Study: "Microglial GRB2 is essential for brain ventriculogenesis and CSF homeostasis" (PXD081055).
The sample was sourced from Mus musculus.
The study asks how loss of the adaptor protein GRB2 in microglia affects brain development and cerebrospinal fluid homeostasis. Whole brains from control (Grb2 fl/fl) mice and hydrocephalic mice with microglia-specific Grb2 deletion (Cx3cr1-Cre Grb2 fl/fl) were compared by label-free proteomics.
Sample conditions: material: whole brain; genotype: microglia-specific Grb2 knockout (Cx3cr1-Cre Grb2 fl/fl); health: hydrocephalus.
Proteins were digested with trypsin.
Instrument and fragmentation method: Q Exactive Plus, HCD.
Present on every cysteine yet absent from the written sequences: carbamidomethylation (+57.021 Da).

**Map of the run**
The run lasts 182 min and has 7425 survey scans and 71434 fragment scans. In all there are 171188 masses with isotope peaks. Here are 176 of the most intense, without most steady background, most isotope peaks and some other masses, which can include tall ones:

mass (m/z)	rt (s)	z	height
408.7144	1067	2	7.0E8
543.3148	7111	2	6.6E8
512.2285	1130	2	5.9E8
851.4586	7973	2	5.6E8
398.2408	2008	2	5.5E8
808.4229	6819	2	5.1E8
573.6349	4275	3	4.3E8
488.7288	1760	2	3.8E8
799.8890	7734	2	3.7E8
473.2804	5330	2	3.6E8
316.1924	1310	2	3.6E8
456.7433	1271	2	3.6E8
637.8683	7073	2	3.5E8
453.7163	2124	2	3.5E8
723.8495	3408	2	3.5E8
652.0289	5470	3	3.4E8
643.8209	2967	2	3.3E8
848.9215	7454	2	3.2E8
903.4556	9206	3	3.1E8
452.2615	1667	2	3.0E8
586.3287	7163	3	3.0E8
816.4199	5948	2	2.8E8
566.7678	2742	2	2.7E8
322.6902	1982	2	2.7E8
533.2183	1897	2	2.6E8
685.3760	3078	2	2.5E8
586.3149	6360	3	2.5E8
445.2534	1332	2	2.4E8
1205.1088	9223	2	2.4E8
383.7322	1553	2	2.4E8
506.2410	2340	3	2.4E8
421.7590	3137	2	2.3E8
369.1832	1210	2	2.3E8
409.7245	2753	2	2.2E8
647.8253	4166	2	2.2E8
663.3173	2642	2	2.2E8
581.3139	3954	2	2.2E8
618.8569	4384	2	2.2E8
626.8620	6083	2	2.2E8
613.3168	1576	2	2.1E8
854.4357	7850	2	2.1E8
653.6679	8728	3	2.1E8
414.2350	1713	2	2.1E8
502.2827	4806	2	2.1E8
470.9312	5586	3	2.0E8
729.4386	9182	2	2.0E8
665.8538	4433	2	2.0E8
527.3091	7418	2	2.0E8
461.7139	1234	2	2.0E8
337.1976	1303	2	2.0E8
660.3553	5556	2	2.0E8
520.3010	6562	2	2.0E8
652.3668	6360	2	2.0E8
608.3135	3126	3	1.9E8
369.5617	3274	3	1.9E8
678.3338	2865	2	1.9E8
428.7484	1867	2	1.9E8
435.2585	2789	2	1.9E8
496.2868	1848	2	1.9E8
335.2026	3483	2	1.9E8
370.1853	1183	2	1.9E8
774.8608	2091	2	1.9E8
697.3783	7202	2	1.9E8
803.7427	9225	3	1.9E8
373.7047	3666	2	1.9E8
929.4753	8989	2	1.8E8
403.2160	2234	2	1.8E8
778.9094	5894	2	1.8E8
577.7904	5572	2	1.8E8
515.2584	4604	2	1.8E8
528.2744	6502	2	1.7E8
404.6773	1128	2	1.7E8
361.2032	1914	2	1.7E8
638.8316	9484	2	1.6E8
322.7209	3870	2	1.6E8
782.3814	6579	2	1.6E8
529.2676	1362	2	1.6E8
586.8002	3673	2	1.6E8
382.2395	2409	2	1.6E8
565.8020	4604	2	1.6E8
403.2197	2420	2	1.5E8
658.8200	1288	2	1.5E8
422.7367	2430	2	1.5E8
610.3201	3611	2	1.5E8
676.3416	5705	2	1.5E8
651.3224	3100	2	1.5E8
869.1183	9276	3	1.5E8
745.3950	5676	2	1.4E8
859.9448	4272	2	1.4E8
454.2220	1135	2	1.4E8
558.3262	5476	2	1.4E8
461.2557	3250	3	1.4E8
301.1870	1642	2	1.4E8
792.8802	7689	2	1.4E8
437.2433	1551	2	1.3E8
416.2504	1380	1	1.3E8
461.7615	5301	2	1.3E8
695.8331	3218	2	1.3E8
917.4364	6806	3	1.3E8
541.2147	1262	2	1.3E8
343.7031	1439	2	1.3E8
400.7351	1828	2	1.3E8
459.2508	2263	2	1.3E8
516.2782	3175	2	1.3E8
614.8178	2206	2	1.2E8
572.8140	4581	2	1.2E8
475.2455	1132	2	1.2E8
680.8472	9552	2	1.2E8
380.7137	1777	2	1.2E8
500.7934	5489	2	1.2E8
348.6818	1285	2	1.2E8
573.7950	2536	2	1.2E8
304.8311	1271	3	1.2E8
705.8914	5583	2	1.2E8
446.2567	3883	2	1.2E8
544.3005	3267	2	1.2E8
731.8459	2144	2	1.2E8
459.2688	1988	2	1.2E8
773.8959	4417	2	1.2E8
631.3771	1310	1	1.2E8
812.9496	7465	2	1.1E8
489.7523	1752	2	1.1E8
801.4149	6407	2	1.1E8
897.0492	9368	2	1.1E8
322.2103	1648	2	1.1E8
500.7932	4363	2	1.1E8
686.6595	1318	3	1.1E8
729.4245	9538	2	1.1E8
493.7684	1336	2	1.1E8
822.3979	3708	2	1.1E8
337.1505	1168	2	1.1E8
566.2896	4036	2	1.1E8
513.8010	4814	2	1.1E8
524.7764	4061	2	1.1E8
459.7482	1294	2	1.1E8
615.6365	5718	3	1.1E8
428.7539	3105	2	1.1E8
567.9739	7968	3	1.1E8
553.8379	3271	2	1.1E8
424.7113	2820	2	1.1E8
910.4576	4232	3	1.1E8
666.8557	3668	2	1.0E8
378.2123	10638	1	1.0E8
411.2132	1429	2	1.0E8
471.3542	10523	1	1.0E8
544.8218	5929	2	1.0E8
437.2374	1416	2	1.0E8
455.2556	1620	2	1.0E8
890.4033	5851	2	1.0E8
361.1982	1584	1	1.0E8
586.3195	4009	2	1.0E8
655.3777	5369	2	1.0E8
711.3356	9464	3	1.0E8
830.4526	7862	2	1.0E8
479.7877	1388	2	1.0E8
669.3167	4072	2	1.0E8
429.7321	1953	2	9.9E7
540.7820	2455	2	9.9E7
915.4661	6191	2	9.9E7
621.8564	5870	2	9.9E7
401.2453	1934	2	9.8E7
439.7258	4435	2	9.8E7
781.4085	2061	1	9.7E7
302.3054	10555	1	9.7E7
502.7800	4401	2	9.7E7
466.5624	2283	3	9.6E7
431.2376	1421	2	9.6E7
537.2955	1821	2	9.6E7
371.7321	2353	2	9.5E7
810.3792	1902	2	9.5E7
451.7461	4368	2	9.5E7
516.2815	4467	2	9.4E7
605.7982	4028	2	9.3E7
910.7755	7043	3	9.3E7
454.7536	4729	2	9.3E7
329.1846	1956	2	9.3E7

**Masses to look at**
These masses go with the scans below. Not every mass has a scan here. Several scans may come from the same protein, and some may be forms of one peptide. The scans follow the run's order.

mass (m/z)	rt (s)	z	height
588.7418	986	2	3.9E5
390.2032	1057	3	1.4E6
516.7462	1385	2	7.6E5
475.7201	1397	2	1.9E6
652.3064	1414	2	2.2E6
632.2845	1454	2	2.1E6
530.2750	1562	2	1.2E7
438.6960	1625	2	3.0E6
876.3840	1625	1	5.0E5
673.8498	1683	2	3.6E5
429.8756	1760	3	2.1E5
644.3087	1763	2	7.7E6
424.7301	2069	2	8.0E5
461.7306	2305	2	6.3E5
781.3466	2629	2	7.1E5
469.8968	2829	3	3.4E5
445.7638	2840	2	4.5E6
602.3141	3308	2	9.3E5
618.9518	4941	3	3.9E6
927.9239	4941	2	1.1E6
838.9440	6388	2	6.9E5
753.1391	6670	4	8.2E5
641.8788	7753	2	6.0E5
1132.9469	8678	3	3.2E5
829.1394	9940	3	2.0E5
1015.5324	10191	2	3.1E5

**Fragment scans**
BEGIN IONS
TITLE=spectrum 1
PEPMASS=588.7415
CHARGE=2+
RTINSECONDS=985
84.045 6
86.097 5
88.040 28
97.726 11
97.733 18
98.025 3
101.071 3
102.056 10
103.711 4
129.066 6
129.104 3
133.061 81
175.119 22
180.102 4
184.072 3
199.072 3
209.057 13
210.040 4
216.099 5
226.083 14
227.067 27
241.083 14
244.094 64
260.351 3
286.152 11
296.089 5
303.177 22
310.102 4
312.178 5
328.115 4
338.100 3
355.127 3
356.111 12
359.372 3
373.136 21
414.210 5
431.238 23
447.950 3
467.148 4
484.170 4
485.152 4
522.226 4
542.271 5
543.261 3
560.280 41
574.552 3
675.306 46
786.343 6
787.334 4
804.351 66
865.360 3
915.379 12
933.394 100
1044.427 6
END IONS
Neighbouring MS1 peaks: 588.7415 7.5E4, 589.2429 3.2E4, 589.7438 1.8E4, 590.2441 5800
Interpreted peaks: 175.12 y1, 303.18 y2, 431.24 y3, 560.28 y4, 675.31 y5, 804.35 y6, 933.39 y7, 244.09 b2, 373.14 b3, 286.15 y2-NH3, 414.21 y3-NH3, 542.27 y4-H2O, 786.34 y6-H2O, 915.38 y7-H2O, 1044.43 y8-NH3, 522.23 y8-H2O 2+, 226.08 b2-H2O, 227.07 b2-NH3, 355.13 b3-H2O, 356.11 b3-NH3, 484.17 b4-H2O, 485.15 b4-NH3, 88.04 a1, 216.10 a2, 84.05 imm. E-H2O, 101.07 imm. Q, 102.06 imm. E
Putative IDs:
  DQEEDEQQR - very strong, 99%
From: Rab GTPase-binding effector protein 1 (Rabep1, O35551)

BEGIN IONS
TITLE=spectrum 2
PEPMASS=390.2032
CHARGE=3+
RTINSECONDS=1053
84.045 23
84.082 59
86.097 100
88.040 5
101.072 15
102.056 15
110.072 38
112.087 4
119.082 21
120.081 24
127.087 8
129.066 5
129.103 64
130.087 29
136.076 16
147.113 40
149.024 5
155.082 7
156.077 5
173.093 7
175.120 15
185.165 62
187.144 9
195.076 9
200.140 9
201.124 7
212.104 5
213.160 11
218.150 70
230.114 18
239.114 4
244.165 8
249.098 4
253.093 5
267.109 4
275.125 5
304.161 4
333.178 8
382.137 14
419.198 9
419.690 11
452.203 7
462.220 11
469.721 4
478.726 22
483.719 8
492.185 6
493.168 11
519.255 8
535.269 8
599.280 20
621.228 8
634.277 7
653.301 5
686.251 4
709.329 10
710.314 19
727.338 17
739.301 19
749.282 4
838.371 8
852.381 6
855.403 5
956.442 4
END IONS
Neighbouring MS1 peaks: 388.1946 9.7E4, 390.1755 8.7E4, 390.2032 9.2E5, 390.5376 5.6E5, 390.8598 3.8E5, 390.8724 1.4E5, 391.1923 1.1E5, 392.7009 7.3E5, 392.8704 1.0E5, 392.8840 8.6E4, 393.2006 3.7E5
Interpreted peaks: 147.11 y1, 218.15 y2, 333.18 y3, 462.22 y4, 599.28 y5, 727.34 y6, 855.40 y7, 956.44 y8, 478.73 y8 2+, 535.27 y9 2+, 213.16 b2, 129.10 y1-H2O, 130.09 y1-NH3, 200.14 y2-H2O, 201.12 y2-NH3, 709.33 y6-H2O, 710.31 y6-NH3, 838.37 y7-NH3, 419.20 y7-H2O 2+, 419.69 y7-NH3 2+, 469.72 y8-H2O 2+, 185.17 a2, 212.10 int. TQ-H2O, 230.11 int. TQ, 239.11 int. HE-CO, 249.10 int. HE-H2O, 267.11 int. HE, 382.14 int. HED, 84.05 imm. E-H2O, 84.08 imm. K-NH3, 86.10 imm. L/I, 88.04 imm. D, 101.07 imm. Q, 102.06 imm. E, 110.07 imm. H
Putative IDs:
  VLTQQHEDAK - very strong, 99%
From: Protein Shroom2 (Shroom2, A2ALU4)

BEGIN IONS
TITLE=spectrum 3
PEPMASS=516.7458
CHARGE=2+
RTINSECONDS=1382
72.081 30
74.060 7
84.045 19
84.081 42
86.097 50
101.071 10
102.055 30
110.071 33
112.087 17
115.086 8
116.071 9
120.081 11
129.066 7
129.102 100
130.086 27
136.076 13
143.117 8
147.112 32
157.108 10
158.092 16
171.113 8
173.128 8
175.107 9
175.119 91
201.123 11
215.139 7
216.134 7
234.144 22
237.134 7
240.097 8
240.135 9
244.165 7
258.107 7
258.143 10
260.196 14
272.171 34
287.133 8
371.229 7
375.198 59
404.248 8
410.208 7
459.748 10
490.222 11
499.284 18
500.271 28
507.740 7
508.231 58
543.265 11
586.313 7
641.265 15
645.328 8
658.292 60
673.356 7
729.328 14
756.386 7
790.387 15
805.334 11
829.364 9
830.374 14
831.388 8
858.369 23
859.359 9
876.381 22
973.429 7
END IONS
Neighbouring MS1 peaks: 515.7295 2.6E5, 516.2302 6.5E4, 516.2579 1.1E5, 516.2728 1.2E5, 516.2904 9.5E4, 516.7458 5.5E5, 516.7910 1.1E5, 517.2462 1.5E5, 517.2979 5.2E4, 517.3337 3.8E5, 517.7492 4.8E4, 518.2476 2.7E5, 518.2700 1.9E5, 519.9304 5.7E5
Interpreted peaks: 175.12 y1, 375.20 y3, 490.22 y4, 876.38 y7, 543.27 b4, 658.29 b5, 729.33 b6, 858.37 b7, 157.11 y1-H2O, 158.09 y1-NH3, 287.13 y2-NH3, 859.36 y7-NH3, 641.27 b5-NH3, 830.37 a7, 507.74 parent-H2O 2+, 508.23 parent-NH3 2+, 84.05 imm. E-H2O, 102.06 imm. E, 112.09 imm. R-NH3
Putative IDs:
  RAWEDAER - very strong, 99%
From: Neurocan core protein (Ncan, P55066)

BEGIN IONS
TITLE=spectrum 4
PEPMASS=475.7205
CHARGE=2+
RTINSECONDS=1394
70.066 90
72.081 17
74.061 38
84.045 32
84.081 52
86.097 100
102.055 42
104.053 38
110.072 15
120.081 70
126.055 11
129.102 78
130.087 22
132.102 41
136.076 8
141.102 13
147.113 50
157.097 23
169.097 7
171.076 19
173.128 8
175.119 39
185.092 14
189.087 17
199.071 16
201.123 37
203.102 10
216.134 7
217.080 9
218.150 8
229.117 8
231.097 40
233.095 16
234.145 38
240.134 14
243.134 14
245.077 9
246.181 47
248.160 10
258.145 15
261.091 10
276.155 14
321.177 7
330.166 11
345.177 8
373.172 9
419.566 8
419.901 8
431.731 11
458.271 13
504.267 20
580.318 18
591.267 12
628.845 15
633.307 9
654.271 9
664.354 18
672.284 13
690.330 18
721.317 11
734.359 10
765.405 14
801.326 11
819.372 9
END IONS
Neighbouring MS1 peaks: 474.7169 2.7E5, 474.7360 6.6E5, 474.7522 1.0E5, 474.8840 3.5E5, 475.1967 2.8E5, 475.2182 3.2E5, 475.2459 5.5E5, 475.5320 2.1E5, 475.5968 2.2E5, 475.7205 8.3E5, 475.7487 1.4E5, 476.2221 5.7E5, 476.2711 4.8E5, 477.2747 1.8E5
Interpreted peaks: 147.11 y1, 246.18 y2, 504.27 y4, 633.31 y5, 734.36 y6, 217.08 b2, 129.10 y1-H2O, 130.09 y1-NH3, 199.07 b2-H2O, 74.06 a1, 189.09 a2, 72.08 imm. V, 84.05 imm. E-H2O, 84.08 imm. K-NH3, 102.06 imm. E
Putative IDs:
  TDTEEEVK - strong, 90%
From: Rab GTPase-binding effector protein 1 (Rabep1, O35551)

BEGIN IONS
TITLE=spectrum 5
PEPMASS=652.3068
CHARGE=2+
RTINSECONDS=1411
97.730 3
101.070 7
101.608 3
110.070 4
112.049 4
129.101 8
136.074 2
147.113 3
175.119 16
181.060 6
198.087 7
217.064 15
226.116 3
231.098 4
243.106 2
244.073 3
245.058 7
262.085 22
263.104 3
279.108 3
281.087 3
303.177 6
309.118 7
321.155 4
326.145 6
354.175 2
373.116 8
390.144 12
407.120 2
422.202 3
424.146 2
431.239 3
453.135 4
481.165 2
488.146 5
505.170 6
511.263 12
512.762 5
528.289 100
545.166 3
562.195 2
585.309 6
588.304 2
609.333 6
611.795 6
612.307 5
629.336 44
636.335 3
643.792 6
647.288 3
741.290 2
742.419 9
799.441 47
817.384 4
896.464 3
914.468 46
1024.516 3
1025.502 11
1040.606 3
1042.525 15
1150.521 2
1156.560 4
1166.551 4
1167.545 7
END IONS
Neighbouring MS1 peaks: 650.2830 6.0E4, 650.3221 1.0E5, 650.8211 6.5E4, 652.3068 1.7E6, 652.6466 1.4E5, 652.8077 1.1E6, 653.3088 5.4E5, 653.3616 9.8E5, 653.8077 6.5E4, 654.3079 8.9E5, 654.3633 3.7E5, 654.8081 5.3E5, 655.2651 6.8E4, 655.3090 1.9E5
Interpreted peaks: 175.12 y1, 303.18 y2, 431.24 y3, 528.29 y4, 629.34 y5, 742.42 y6, 799.44 y7, 914.47 y8, 1042.53 y9, 1156.56 y10, 262.09 b2, 390.14 b3, 505.17 b4, 562.20 b5, 511.26 y4-NH3, 612.31 y5-NH3, 896.46 y8-H2O, 1024.52 y9-H2O, 1025.50 y9-NH3, 512.76 y9-H2O 2+, 198.09 b2-CH4SO, 244.07 b2-H2O, 245.06 b2-NH3, 326.15 b3-CH4SO, 373.12 b3-NH3, 488.15 b4-NH3, 545.17 b5-NH3, 643.79 parent-NH3 2+, 226.12 int. PQ, 243.11 int. NQ, 354.18 int. PQQ, 101.07 imm. Q
Putative IDs:
  M(+15.99)NQDGLTPQQR - very strong, 99%
From: Hippocalcin-like protein 4 (Hpcal4, Q8BGZ1)

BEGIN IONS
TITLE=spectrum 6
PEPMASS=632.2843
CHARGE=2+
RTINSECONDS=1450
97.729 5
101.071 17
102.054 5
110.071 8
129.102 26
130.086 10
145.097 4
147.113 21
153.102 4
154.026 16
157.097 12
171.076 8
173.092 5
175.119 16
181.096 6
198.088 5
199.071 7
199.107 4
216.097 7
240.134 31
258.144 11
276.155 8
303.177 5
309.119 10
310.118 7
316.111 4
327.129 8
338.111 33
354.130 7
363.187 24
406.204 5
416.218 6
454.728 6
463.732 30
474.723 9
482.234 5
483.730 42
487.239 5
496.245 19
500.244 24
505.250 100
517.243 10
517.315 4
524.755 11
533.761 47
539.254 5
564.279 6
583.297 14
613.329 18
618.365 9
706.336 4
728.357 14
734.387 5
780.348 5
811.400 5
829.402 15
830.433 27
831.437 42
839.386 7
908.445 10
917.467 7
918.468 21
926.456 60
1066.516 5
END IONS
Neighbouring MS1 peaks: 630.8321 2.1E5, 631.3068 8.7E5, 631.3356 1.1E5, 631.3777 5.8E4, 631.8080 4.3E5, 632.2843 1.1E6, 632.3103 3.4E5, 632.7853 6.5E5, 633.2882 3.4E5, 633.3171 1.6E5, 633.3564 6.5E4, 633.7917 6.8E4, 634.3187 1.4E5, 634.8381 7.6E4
Interpreted peaks: none made
Putative IDs: unassigned

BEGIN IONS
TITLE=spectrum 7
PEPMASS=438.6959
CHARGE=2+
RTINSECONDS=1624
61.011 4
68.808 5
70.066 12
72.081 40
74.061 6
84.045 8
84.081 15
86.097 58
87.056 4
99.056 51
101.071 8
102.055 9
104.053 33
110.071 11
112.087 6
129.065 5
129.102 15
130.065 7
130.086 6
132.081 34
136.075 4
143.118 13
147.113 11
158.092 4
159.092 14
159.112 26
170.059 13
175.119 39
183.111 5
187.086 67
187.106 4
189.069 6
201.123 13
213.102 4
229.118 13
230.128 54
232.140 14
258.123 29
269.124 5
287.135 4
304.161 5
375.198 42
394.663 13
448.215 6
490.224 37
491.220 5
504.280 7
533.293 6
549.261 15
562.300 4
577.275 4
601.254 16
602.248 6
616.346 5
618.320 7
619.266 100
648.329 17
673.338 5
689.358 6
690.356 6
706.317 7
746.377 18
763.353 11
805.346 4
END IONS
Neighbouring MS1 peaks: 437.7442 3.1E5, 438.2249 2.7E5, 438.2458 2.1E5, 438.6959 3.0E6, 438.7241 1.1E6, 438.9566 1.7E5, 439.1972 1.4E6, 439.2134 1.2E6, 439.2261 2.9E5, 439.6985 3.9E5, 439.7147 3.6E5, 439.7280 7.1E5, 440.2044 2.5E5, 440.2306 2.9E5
Relative to scan 3, the neutral mass is about 156.10 Da lighter. Recurring here: that scan's y1, y3 and y4.
Interpreted peaks: 175.12 y1, 304.16 y2, 375.20 y3, 490.22 y4, 619.27 y5, 805.35 y6, 258.12 b2, 158.09 y1-NH3, 287.14 y2-NH3, 601.25 y5-H2O, 394.66 y6-NH3 2+, 230.13 a2, 84.05 imm. E-H2O, 102.06 imm. E, 112.09 imm. R-NH3, 159.09 imm. W
Putative IDs:
  AWEDAER - very strong, 99%
From: Neurocan core protein (Ncan, P55066)

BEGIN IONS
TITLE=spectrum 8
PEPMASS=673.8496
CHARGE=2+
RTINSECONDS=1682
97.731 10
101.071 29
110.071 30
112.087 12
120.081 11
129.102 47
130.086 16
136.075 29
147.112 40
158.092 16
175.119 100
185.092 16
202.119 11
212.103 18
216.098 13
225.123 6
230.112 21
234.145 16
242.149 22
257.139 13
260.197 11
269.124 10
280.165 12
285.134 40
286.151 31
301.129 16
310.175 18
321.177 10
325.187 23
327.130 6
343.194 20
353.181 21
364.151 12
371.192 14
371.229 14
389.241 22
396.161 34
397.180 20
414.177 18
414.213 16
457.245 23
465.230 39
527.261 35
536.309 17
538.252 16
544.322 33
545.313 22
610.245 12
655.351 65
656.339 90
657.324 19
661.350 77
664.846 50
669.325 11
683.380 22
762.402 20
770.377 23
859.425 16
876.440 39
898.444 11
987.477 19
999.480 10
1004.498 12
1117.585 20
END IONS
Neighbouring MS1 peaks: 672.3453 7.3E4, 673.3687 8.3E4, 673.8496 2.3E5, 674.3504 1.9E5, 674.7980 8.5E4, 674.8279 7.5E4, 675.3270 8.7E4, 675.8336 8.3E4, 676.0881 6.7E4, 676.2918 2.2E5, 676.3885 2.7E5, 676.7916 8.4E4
Interpreted peaks: 147.11 y1, 234.15 y2, 321.18 y3, 465.23 y5, 661.35 y7, 762.40 y8, 876.44 y9, 1004.50 y10, 1117.59 y11, 230.11 b2, 343.19 b3, 129.10 y1-H2O, 130.09 y1-NH3, 859.43 y9-NH3, 987.48 y10-NH3, 212.10 b2-H2O, 325.19 b3-H2O, 669.33 b6-NH3, 101.07 a1, 202.12 a2, 664.85 parent-H2O 2+
Putative IDs:
  QTLQNTPVGSSSK - very strong, 99%
From: Protein transport protein Sec16A (Sec16a, E9QAT4)

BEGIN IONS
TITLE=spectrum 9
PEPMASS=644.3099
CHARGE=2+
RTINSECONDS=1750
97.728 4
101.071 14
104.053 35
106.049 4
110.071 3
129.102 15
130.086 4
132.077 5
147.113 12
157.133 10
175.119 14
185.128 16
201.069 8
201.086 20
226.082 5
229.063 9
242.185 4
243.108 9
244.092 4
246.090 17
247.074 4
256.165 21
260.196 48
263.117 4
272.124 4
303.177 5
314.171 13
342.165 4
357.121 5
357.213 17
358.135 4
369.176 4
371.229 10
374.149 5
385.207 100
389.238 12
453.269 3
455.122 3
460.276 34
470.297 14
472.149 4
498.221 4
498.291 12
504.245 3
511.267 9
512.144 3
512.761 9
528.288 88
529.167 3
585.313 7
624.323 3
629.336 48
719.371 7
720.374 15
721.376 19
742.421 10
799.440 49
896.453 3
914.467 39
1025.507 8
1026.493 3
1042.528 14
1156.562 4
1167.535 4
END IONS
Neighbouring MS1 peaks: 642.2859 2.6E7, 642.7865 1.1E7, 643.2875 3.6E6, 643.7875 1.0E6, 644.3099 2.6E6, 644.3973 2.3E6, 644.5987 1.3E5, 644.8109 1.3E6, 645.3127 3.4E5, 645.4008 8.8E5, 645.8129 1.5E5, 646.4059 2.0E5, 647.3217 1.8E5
Relative to scan 5, the neutral mass is about 15.99 Da lighter. Shared peaks include scan 5's y2, y4, y5, y6, y7, y8, y9 and y10. Shifted by that mass: that scan's b2 to 246.09, b3 to 374.15.
Interpreted peaks: 175.12 y1, 303.18 y2, 528.29 y4, 629.34 y5, 742.42 y6, 799.44 y7, 914.47 y8, 1042.53 y9, 1156.56 y10, 246.09 b2, 374.15 b3, 511.27 y4-NH3, 896.45 y8-H2O, 1025.51 y9-NH3, 512.76 y9-H2O 2+, 229.06 b2-NH3, 357.12 b3-NH3, 472.15 b4-NH3, 529.17 b5-NH3, 243.11 int. NQ, 244.09 int. QD, 358.14 int. NQD, 101.07 imm. Q, 104.05 imm. M
Putative IDs:
  MNQDGLTPQQR - very strong, 99%
From: Hippocalcin-like protein 4 (Hpcal4, Q8BGZ1)

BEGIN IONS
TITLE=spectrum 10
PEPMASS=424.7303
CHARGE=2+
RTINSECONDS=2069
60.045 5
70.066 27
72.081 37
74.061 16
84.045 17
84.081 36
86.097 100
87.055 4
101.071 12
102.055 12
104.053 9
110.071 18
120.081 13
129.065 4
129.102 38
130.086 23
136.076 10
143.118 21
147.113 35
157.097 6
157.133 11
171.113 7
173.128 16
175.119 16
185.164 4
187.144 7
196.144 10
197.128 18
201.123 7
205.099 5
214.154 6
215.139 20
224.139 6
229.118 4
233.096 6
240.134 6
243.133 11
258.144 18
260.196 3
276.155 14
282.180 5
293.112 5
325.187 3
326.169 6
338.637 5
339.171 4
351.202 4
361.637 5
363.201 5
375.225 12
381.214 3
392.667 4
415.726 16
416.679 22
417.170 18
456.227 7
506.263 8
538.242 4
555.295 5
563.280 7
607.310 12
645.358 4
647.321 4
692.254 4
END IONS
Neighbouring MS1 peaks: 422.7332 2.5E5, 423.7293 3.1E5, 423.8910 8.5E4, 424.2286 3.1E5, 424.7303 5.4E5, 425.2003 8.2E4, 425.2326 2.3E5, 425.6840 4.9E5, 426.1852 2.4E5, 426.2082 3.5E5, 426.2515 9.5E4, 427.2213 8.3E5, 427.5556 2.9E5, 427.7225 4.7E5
Interpreted peaks: 147.11 y1, 276.16 y2, 375.23 y3, 506.26 y4, 607.31 y5, 129.10 y1-H2O, 130.09 y1-NH3, 258.14 y2-H2O, 224.14 b2-H2O, 325.19 b3-H2O, 326.17 b3-NH3, 456.23 b4-H2O, 555.30 b5-H2O, 101.07 a1, 214.15 a2, 415.73 parent-H2O 2+, 187.14 int. LT-CO, 197.13 int. LT-H2O, 201.12 int. VE-CO, 205.10 int. TM-CO, 215.14 int. LT, 229.12 int. VE, 233.10 int. TM, 72.08 imm. V, 74.06 imm. T, 84.05 imm. E-H2O, 84.08 imm. K-NH3, 86.10 imm. L/I, 102.06 imm. E, 104.05 imm. M
Putative IDs:
  QLTMVEK - very strong, 99%
From: Rab proteins geranylgeranyltransferase component A 1 (Chm, Q9QXG2)

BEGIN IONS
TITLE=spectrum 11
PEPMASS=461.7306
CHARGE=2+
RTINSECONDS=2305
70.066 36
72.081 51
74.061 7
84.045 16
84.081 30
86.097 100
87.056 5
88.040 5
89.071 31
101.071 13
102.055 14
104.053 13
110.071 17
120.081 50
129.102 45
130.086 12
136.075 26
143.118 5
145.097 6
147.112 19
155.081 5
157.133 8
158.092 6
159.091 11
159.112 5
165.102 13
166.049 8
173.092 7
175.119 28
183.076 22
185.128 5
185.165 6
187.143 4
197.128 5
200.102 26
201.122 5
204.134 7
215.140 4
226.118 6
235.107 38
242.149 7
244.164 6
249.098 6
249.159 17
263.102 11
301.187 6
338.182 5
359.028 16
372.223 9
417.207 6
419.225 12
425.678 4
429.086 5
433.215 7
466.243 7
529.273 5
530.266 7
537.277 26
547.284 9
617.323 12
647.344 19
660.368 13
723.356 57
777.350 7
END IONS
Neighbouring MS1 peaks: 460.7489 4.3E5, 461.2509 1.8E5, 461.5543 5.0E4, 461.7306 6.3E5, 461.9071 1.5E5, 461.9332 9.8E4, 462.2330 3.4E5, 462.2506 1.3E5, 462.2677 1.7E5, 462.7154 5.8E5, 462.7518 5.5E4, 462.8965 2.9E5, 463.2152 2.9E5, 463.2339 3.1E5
Interpreted peaks: 175.12 y1, 338.18 y2, 466.24 y3, 537.28 y4, 723.36 y5, 200.10 b2, 158.09 y1-NH3, 183.08 b2-NH3, 84.05 imm. Q-NH3, 101.07 imm. Q, 136.08 imm. Y, 159.09 imm. W
Putative IDs:
  AQWAQYR - very strong, 99%
From: Rab GTPase-binding effector protein 1 (Rabep1, O35551)

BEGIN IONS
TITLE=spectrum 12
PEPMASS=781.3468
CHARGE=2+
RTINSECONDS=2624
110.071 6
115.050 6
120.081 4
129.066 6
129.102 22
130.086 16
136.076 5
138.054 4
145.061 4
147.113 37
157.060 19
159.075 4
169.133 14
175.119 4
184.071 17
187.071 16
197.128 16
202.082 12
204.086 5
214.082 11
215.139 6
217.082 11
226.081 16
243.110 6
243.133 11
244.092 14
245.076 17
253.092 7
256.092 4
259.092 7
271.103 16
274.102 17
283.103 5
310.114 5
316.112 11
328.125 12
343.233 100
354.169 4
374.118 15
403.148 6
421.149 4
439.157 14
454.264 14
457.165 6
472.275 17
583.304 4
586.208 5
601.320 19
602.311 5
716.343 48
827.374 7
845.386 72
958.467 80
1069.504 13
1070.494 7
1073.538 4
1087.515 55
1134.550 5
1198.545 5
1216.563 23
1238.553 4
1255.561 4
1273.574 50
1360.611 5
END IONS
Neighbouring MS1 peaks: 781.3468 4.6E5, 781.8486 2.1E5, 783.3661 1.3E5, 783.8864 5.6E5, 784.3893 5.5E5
Interpreted peaks: 147.11 y1, 343.23 y3, 472.28 y4, 601.32 y5, 716.34 y6, 845.39 y7, 958.47 y8, 1087.52 y9, 1216.56 y10, 1273.57 y11, 1360.61 y12, 115.05 b2, 202.08 b3, 129.10 y1-H2O, 130.09 y1-NH3, 454.26 y4-H2O, 583.30 y5-H2O, 827.37 y7-H2O, 1069.50 y9-H2O, 1070.49 y9-NH3, 1198.55 y10-H2O, 1255.56 y11-H2O, 184.07 b3-H2O, 271.10 b4-H2O, 328.13 b5-H2O, 457.17 b6-H2O, 586.21 b7-H2O, 145.06 int. GS, 159.08 int. GE-CO, 169.13 int. PV-CO, 187.07 int. GE, 197.13 int. PV, 215.14 int. EL-CO, 217.08 int. ED-CO, 243.13 int. EL, 245.08 int. ED, 256.09 int. SGE-H2O, 259.09 int. EE, 274.10 int. SGE, 316.11 int. GEE, 374.12 int. EDE, 403.15 int. SGEE
Putative IDs:
  GGSSGEELEDEEPVK - very strong, 99%
From: Hepatoma-derived growth factor-related protein 2 (Hdgfl2, Q3UMU9)

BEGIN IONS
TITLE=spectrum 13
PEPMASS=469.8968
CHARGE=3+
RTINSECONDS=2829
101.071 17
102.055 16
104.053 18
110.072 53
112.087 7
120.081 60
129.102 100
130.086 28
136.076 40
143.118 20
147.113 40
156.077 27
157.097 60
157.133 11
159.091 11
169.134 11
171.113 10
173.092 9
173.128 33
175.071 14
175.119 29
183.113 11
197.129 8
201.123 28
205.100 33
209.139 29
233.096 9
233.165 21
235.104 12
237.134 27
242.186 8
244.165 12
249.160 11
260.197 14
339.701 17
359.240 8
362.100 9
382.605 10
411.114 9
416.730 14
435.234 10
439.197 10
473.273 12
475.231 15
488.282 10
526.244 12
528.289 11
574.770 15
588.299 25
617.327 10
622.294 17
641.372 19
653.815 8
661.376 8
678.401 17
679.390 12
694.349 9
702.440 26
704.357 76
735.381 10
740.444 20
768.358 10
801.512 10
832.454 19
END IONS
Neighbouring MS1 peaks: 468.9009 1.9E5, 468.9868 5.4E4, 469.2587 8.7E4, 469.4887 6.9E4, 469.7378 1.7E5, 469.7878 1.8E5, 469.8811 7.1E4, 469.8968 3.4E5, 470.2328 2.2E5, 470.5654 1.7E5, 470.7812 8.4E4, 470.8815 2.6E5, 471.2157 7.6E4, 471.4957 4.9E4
Interpreted peaks: 175.12 y1, 359.24 y3, 488.28 y4, 617.33 y5, 704.36 y6, 832.45 y7, 416.73 y7 2+, 473.27 y8 2+, 588.30 y10 2+, 653.82 y11 2+, 233.10 b2, 205.10 a2, 362.10 int. MDD, 102.06 imm. E, 104.05 imm. M, 112.09 imm. R-NH3
Putative IDs:
  TMDDLKSEELAR - very strong, 99%
From: Protein Shroom2 (Shroom2, A2ALU4)

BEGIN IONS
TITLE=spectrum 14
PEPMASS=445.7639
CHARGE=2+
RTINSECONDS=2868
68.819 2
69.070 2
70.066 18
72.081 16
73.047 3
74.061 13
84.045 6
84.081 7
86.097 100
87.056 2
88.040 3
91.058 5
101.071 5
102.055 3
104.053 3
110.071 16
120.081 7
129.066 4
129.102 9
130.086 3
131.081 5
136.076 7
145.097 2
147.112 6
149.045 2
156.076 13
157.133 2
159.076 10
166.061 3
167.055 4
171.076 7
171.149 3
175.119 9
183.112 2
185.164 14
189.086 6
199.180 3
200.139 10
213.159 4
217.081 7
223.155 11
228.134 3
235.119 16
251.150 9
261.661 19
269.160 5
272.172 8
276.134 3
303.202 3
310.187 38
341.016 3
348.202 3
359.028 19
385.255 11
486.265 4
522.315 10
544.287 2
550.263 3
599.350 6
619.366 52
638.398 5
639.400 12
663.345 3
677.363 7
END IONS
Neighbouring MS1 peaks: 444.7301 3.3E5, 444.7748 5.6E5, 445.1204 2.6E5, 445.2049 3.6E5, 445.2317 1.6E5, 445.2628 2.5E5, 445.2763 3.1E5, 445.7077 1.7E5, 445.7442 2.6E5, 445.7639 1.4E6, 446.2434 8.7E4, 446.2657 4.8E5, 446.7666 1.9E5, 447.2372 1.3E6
Interpreted peaks: 175.12 y1, 272.17 y2, 385.26 y3, 522.32 y4, 261.66 y4 2+, 159.08 b2, 131.08 a2, 223.16 int. HL-CO, 235.12 int. PH, 251.15 int. HL, 348.20 int. IPH, 70.07 imm. P, 86.10 imm. L/I, 110.07 imm. H
Putative IDs:
  SAIPHLPR - very strong, 99%
From: Neurocan core protein (Ncan, P55066)

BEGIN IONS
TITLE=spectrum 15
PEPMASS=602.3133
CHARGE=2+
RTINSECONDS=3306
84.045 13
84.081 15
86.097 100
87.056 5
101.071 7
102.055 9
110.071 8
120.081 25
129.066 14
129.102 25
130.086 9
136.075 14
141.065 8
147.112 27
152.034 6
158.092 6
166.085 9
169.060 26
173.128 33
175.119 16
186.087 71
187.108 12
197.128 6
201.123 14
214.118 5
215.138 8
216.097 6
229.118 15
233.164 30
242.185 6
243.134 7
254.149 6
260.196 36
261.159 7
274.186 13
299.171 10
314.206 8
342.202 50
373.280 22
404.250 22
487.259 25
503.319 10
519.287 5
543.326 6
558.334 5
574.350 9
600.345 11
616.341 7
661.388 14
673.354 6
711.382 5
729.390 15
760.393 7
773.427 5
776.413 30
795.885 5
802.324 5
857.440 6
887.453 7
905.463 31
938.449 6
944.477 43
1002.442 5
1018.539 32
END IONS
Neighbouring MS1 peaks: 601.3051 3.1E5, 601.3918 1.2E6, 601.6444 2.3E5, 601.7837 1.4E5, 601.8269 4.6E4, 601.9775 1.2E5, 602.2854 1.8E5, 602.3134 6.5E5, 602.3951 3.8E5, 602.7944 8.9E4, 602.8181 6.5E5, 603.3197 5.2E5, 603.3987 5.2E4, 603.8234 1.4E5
Interpreted peaks: 147.11 y1, 260.20 y2, 404.25 y4, 503.32 y5, 574.35 y6, 661.39 y7, 776.41 y8, 905.46 y9, 1018.54 y10, 186.09 b2, 299.17 b3, 129.10 y1-H2O, 130.09 y1-NH3, 242.19 y2-H2O, 887.45 y9-H2O, 169.06 b2-NH3, 158.09 a2, 173.13 int. SL-CO, 201.12 int. SL, 215.14 int. LE-CO, 243.13 int. LE, 84.05 imm. E-H2O, 84.08 imm. K-NH3, 86.10 imm. L/I, 101.07 imm. Q, 102.06 imm. E
Putative IDs:
  GQLEDSAVGSLK - very strong, 99%
From: Sorting nexin-16 (Snx16, Q8C080)

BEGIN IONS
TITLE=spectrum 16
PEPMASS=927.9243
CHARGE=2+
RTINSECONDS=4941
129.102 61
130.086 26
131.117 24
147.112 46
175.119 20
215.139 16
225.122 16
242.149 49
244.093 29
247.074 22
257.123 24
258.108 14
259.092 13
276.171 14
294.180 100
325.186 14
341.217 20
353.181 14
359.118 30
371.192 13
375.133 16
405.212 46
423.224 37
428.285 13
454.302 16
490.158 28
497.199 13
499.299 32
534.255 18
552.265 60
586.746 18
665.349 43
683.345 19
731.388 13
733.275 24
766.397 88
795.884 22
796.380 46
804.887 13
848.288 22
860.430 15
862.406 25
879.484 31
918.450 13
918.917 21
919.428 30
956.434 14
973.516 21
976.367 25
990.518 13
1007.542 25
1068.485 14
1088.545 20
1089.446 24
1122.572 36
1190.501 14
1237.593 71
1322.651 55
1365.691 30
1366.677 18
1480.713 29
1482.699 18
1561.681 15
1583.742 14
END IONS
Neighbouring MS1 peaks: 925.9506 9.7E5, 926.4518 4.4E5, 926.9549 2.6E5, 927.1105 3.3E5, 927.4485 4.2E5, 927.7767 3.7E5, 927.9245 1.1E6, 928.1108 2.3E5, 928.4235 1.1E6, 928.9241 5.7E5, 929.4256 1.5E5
Interpreted peaks: 147.11 y1, 294.18 y2, 423.22 y3, 552.27 y4, 665.35 y5, 766.40 y6, 879.48 y7, 1007.54 y8, 1122.57 y9, 1237.59 y10, 1365.69 y11, 683.35 y11 2+, 1480.71 y12, 804.89 y13 2+, 862.41 y14 2+, 247.07 b2, 375.13 b3, 490.16 b4, 733.28 b6, 976.37 b8, 1089.45 b9, 1190.50 b10, 1561.68 b13, 129.10 y1-H2O, 130.09 y1-NH3, 276.17 y2-H2O, 405.21 y3-H2O, 534.26 y4-H2O, 990.52 y8-NH3, 795.88 y13-H2O 2+, 796.38 y13-NH3 2+, 586.75 b10-H2O 2+, 918.92 parent-H2O 2+, 215.14 int. IT, 242.15 int. QI, 244.09 int. DQ, 259.09 int. EE, 359.12 int. DQD
Putative IDs:
  MDQDKDDQITLEEFK - very strong, 99%
From: Hippocalcin-like protein 4 (Hpcal4, Q8BGZ1)

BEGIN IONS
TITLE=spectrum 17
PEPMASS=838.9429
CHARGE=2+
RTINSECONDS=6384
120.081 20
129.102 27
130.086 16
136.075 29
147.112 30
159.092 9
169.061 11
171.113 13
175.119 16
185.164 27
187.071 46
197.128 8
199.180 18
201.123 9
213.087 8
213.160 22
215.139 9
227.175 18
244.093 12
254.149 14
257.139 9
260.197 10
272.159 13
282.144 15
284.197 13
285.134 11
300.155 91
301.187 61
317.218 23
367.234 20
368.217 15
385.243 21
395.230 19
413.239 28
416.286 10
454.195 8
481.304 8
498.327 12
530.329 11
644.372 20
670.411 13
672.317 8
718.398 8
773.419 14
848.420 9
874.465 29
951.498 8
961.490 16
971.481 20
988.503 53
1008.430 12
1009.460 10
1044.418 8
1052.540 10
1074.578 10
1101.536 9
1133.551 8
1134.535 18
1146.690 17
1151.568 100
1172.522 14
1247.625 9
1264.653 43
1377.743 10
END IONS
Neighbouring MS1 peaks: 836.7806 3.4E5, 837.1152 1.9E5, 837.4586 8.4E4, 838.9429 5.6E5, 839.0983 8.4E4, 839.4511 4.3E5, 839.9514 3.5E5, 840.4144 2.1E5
Interpreted peaks: 147.11 y1, 260.20 y2, 317.22 y3, 416.29 y4, 530.33 y5, 644.37 y6, 773.42 y7, 874.47 y8, 988.50 y9, 1151.57 y10, 1264.65 y11, 1377.74 y12, 187.07 b2, 300.16 b3, 413.24 b4, 129.10 y1-H2O, 130.09 y1-NH3, 971.48 y9-NH3, 1133.55 y10-H2O, 1134.54 y10-NH3, 1247.63 y11-NH3, 169.06 b2-H2O, 282.14 b3-H2O, 395.23 b4-H2O, 272.16 a3, 385.24 a4, 171.11 int. GL, 199.18 int. LL-CO, 227.18 int. LL, 244.09 int. EN, 284.20 int. GLL, 136.08 imm. Y
Putative IDs:
  EGLLLYNTENNVGLK - very strong, 99%
From: Tetraspanin-9 (Tspan9, Q8BJU2)

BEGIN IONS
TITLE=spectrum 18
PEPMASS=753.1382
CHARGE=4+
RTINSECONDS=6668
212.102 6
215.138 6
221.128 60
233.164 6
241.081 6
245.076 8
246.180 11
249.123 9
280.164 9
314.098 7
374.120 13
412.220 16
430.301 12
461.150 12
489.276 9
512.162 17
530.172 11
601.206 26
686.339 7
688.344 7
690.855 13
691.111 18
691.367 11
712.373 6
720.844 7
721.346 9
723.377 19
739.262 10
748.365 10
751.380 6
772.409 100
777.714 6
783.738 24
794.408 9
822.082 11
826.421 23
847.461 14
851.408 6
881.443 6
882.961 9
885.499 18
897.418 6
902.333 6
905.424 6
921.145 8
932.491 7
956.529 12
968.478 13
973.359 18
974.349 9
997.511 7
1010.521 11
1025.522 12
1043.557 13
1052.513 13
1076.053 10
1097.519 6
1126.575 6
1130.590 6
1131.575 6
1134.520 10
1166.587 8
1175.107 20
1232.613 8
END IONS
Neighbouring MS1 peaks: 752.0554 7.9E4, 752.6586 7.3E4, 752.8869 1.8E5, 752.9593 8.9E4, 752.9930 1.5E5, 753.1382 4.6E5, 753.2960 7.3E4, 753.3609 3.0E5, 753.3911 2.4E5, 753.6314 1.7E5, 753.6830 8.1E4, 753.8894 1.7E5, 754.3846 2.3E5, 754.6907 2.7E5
Interpreted peaks: 246.18 y2, 430.30 y4, 826.42 y16 2+, 882.96 y17 2+, 932.49 y18 2+, 1025.52 y20 2+, 1076.05 y21 2+, 1126.58 y22 2+, 751.38 y22 3+, 1175.11 y23 2+, 783.74 y23 3+, 690.86 y27 4+, 249.12 b2, 1232.61 b24 2+, 822.08 b24 3+, 1166.59 y23-NH3 2+, 221.13 a2, 412.22 int. PTVN, 691.11 y27 4+ isotope, 691.37 y27 4+ 2nd isotope
Putative IDs:
  TFPTVNPTTGEVIGHVAEGDRADVDLAVK with an M+1 precursor - moderate, 70%
  TFPTVN(+0.98)PTTGEVIGHVAEGDRADVDLAVK - very weak, 15%
From: Aldehyde dehydrogenase X, mitochondrial (Aldh1b1, Q9CZS1)

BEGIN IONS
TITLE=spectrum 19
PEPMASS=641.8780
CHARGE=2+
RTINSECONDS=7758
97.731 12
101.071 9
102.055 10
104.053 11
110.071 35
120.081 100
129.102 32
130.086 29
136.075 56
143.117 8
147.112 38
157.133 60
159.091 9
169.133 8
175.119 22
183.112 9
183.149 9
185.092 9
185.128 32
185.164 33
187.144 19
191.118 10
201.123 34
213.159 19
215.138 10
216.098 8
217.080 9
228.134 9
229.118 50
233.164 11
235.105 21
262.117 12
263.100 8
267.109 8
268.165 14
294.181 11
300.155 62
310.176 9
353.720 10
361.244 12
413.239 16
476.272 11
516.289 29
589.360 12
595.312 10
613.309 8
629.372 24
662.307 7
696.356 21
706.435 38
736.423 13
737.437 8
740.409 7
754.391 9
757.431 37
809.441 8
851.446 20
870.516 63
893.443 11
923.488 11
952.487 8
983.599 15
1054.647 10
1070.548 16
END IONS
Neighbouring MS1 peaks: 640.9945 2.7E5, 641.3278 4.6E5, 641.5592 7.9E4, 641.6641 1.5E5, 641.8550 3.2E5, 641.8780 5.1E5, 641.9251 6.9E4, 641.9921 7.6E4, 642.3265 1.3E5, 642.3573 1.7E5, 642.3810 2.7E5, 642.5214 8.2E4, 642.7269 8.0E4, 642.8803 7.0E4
Interpreted peaks: 175.12 y1, 516.29 y5, 629.37 y6, 757.43 y7, 870.52 y8, 983.60 y9, 229.12 b2, 300.16 b3, 413.24 b4, 740.41 y7-NH3, 201.12 a2, 101.07 imm. Q
Putative IDs:
  DLAILQLGNGIR - very strong, 99%
From: Guanylate cyclase soluble subunit alpha-1 (Gucy1a1, Q9ERL9)
Probably co-isolated: VLFNITFDSVK, charge 2, m/z 641.86; its peaks: 147.11 y1, 213.16 b2, 595.31 y5, 696.36 y6, 809.44 y7, 923.49 y8, 1070.55 y9

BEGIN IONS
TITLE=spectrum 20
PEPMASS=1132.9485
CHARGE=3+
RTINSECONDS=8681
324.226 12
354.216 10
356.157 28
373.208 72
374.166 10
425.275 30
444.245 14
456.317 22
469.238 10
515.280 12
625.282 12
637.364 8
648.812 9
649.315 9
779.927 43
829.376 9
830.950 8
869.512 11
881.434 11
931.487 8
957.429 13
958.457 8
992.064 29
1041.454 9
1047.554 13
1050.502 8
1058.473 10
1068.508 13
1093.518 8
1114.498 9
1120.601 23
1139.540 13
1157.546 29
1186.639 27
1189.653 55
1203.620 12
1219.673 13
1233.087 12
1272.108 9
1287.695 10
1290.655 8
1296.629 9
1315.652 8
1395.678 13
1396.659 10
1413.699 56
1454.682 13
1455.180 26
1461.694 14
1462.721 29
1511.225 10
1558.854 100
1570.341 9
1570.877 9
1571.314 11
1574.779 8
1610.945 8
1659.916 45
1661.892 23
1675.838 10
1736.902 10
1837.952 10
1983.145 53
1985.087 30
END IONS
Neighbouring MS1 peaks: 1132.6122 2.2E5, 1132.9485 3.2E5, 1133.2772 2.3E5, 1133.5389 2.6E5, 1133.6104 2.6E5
Interpreted peaks: none made
Putative IDs: no confident match

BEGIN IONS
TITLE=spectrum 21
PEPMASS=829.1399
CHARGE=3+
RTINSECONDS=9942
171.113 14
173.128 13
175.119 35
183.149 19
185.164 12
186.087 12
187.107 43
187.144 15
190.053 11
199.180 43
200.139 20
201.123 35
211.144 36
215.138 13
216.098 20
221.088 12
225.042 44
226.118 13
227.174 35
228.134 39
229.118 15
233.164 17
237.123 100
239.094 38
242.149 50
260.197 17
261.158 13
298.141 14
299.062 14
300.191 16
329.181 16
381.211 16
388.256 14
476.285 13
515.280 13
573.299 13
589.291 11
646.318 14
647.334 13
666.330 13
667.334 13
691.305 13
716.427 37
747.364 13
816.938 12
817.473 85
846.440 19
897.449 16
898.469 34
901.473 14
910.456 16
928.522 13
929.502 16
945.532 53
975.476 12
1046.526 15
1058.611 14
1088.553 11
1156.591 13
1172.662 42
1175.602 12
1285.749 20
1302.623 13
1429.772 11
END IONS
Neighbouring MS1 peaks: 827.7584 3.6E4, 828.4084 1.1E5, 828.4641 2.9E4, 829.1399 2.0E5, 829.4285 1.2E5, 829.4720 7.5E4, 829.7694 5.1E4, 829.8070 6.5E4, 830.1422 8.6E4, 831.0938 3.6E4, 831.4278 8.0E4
Interpreted peaks: 260.20 y2, 388.26 y3, 716.43 y6, 817.47 y7, 945.53 y8, 1058.61 y9, 1172.66 y10, 1285.75 y11, 187.11 b2, 300.19 b3, 515.28 b5, 329.18 int. LQS, 573.30 int. PLFSQ
Putative IDs:
  SVLQSPLFSQILNLQTSLQQLK - very strong, 99%
From: Multiple PDZ domain protein (Mpdz, Q8VBX6)

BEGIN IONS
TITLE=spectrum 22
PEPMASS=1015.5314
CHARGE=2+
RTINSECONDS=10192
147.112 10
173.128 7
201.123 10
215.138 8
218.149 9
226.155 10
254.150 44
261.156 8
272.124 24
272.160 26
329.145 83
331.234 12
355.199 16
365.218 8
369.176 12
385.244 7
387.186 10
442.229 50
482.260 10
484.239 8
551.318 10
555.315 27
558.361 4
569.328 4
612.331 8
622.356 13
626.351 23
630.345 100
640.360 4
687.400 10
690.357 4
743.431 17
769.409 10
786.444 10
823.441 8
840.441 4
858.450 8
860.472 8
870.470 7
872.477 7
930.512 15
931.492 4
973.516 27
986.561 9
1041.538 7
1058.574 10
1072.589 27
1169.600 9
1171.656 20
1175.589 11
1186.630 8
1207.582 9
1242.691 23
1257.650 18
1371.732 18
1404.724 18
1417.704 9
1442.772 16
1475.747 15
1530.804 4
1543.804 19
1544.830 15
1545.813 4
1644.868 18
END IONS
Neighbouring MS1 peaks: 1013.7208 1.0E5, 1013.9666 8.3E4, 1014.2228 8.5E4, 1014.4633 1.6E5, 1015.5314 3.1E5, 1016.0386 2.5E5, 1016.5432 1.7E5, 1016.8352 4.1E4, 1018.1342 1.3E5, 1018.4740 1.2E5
Interpreted peaks: 147.11 y1, 218.15 y2, 331.23 y3, 558.36 y5, 687.40 y6, 930.51 y8, 1058.57 y9, 1186.63 y10, 1257.65 y11, 1404.72 y12, 272.12 b3, 329.15 b4, 442.23 b5, 555.32 b6, 626.35 b7, 201.12 y2-NH3, 1041.54 y9-NH3, 1169.60 y10-NH3
Putative IDs:
  (+42.01)-SAAGILAFAQQGWEQVLAK - strong, 90%
From: Sec1 family domain-containing protein 2 (Scfd2, Q8BTY8)

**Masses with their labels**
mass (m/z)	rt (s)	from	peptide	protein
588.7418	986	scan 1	DQEEDEQQR	Rabep1
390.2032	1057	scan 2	VLTQQHEDAK	Shroom2
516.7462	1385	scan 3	RAWEDAER	Ncan
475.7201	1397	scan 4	TDTEEEVK	Rabep1
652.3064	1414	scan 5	M(+15.99)NQDGLTPQQR	Hpcal4
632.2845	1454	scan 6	unknown	-
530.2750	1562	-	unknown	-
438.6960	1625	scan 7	AWEDAER	Ncan
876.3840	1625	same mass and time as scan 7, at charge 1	AWEDAER	Ncan
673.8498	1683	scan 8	QTLQNTPVGSSSK	Sec16a
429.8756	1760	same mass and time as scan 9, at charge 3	MNQDGLTPQQR	Hpcal4
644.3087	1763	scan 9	MNQDGLTPQQR	Hpcal4
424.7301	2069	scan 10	QLTMVEK	Chm
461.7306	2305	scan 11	AQWAQYR	Rabep1
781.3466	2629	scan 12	GGSSGEELEDEEPVK	Hdgfl2
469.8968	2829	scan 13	TMDDLKSEELAR	Shroom2
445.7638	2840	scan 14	SAIPHLPR	Ncan
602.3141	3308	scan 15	GQLEDSAVGSLK	Snx16
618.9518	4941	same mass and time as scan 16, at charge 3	MDQDKDDQITLEEFK	Hpcal4
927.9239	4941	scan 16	MDQDKDDQITLEEFK	Hpcal4
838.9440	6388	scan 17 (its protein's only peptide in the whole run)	EGLLLYNTENNVGLK	Tspan9 (rests on one peptide)
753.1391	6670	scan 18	TFPTVNPTTGEVIGHVAEGDRADVDLAVK with an M+1 precursor (uncertain)	Aldh1b1
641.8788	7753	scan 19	DLAILQLGNGIR	Gucy1a1
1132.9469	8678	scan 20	unknown	-
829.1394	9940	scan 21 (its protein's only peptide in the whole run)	SVLQSPLFSQILNLQTSLQQLK	Mpdz (rests on one peptide)
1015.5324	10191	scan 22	(+42.01)-SAAGILAFAQQGWEQVLAK	Scfd2

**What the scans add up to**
- Scans 1, 4 and 11: 3 peptides of Rab GTPase-binding effector protein 1 (Rabep1, O35551). These scans cover residues 141-147, 320-328 and 338-345 of its 862 residues.
- Scans 2 and 13: 2 peptides of Protein Shroom2 (Shroom2, A2ALU4). These scans cover residues 1178-1189 and 1402-1411 of its 1481 residues.
- Scans 3, 7 and 14: 3 peptides of Neurocan core protein (Ncan, P55066). These scans cover residues 599-606 and 1059-1066 of its 1268 residues.
- Scans 5, 9 and 16: 2 peptides of Hippocalcin-like protein 4 (Hpcal4, Q8BGZ1). These scans cover residues 140-150 and 158-172 of its 191 residues.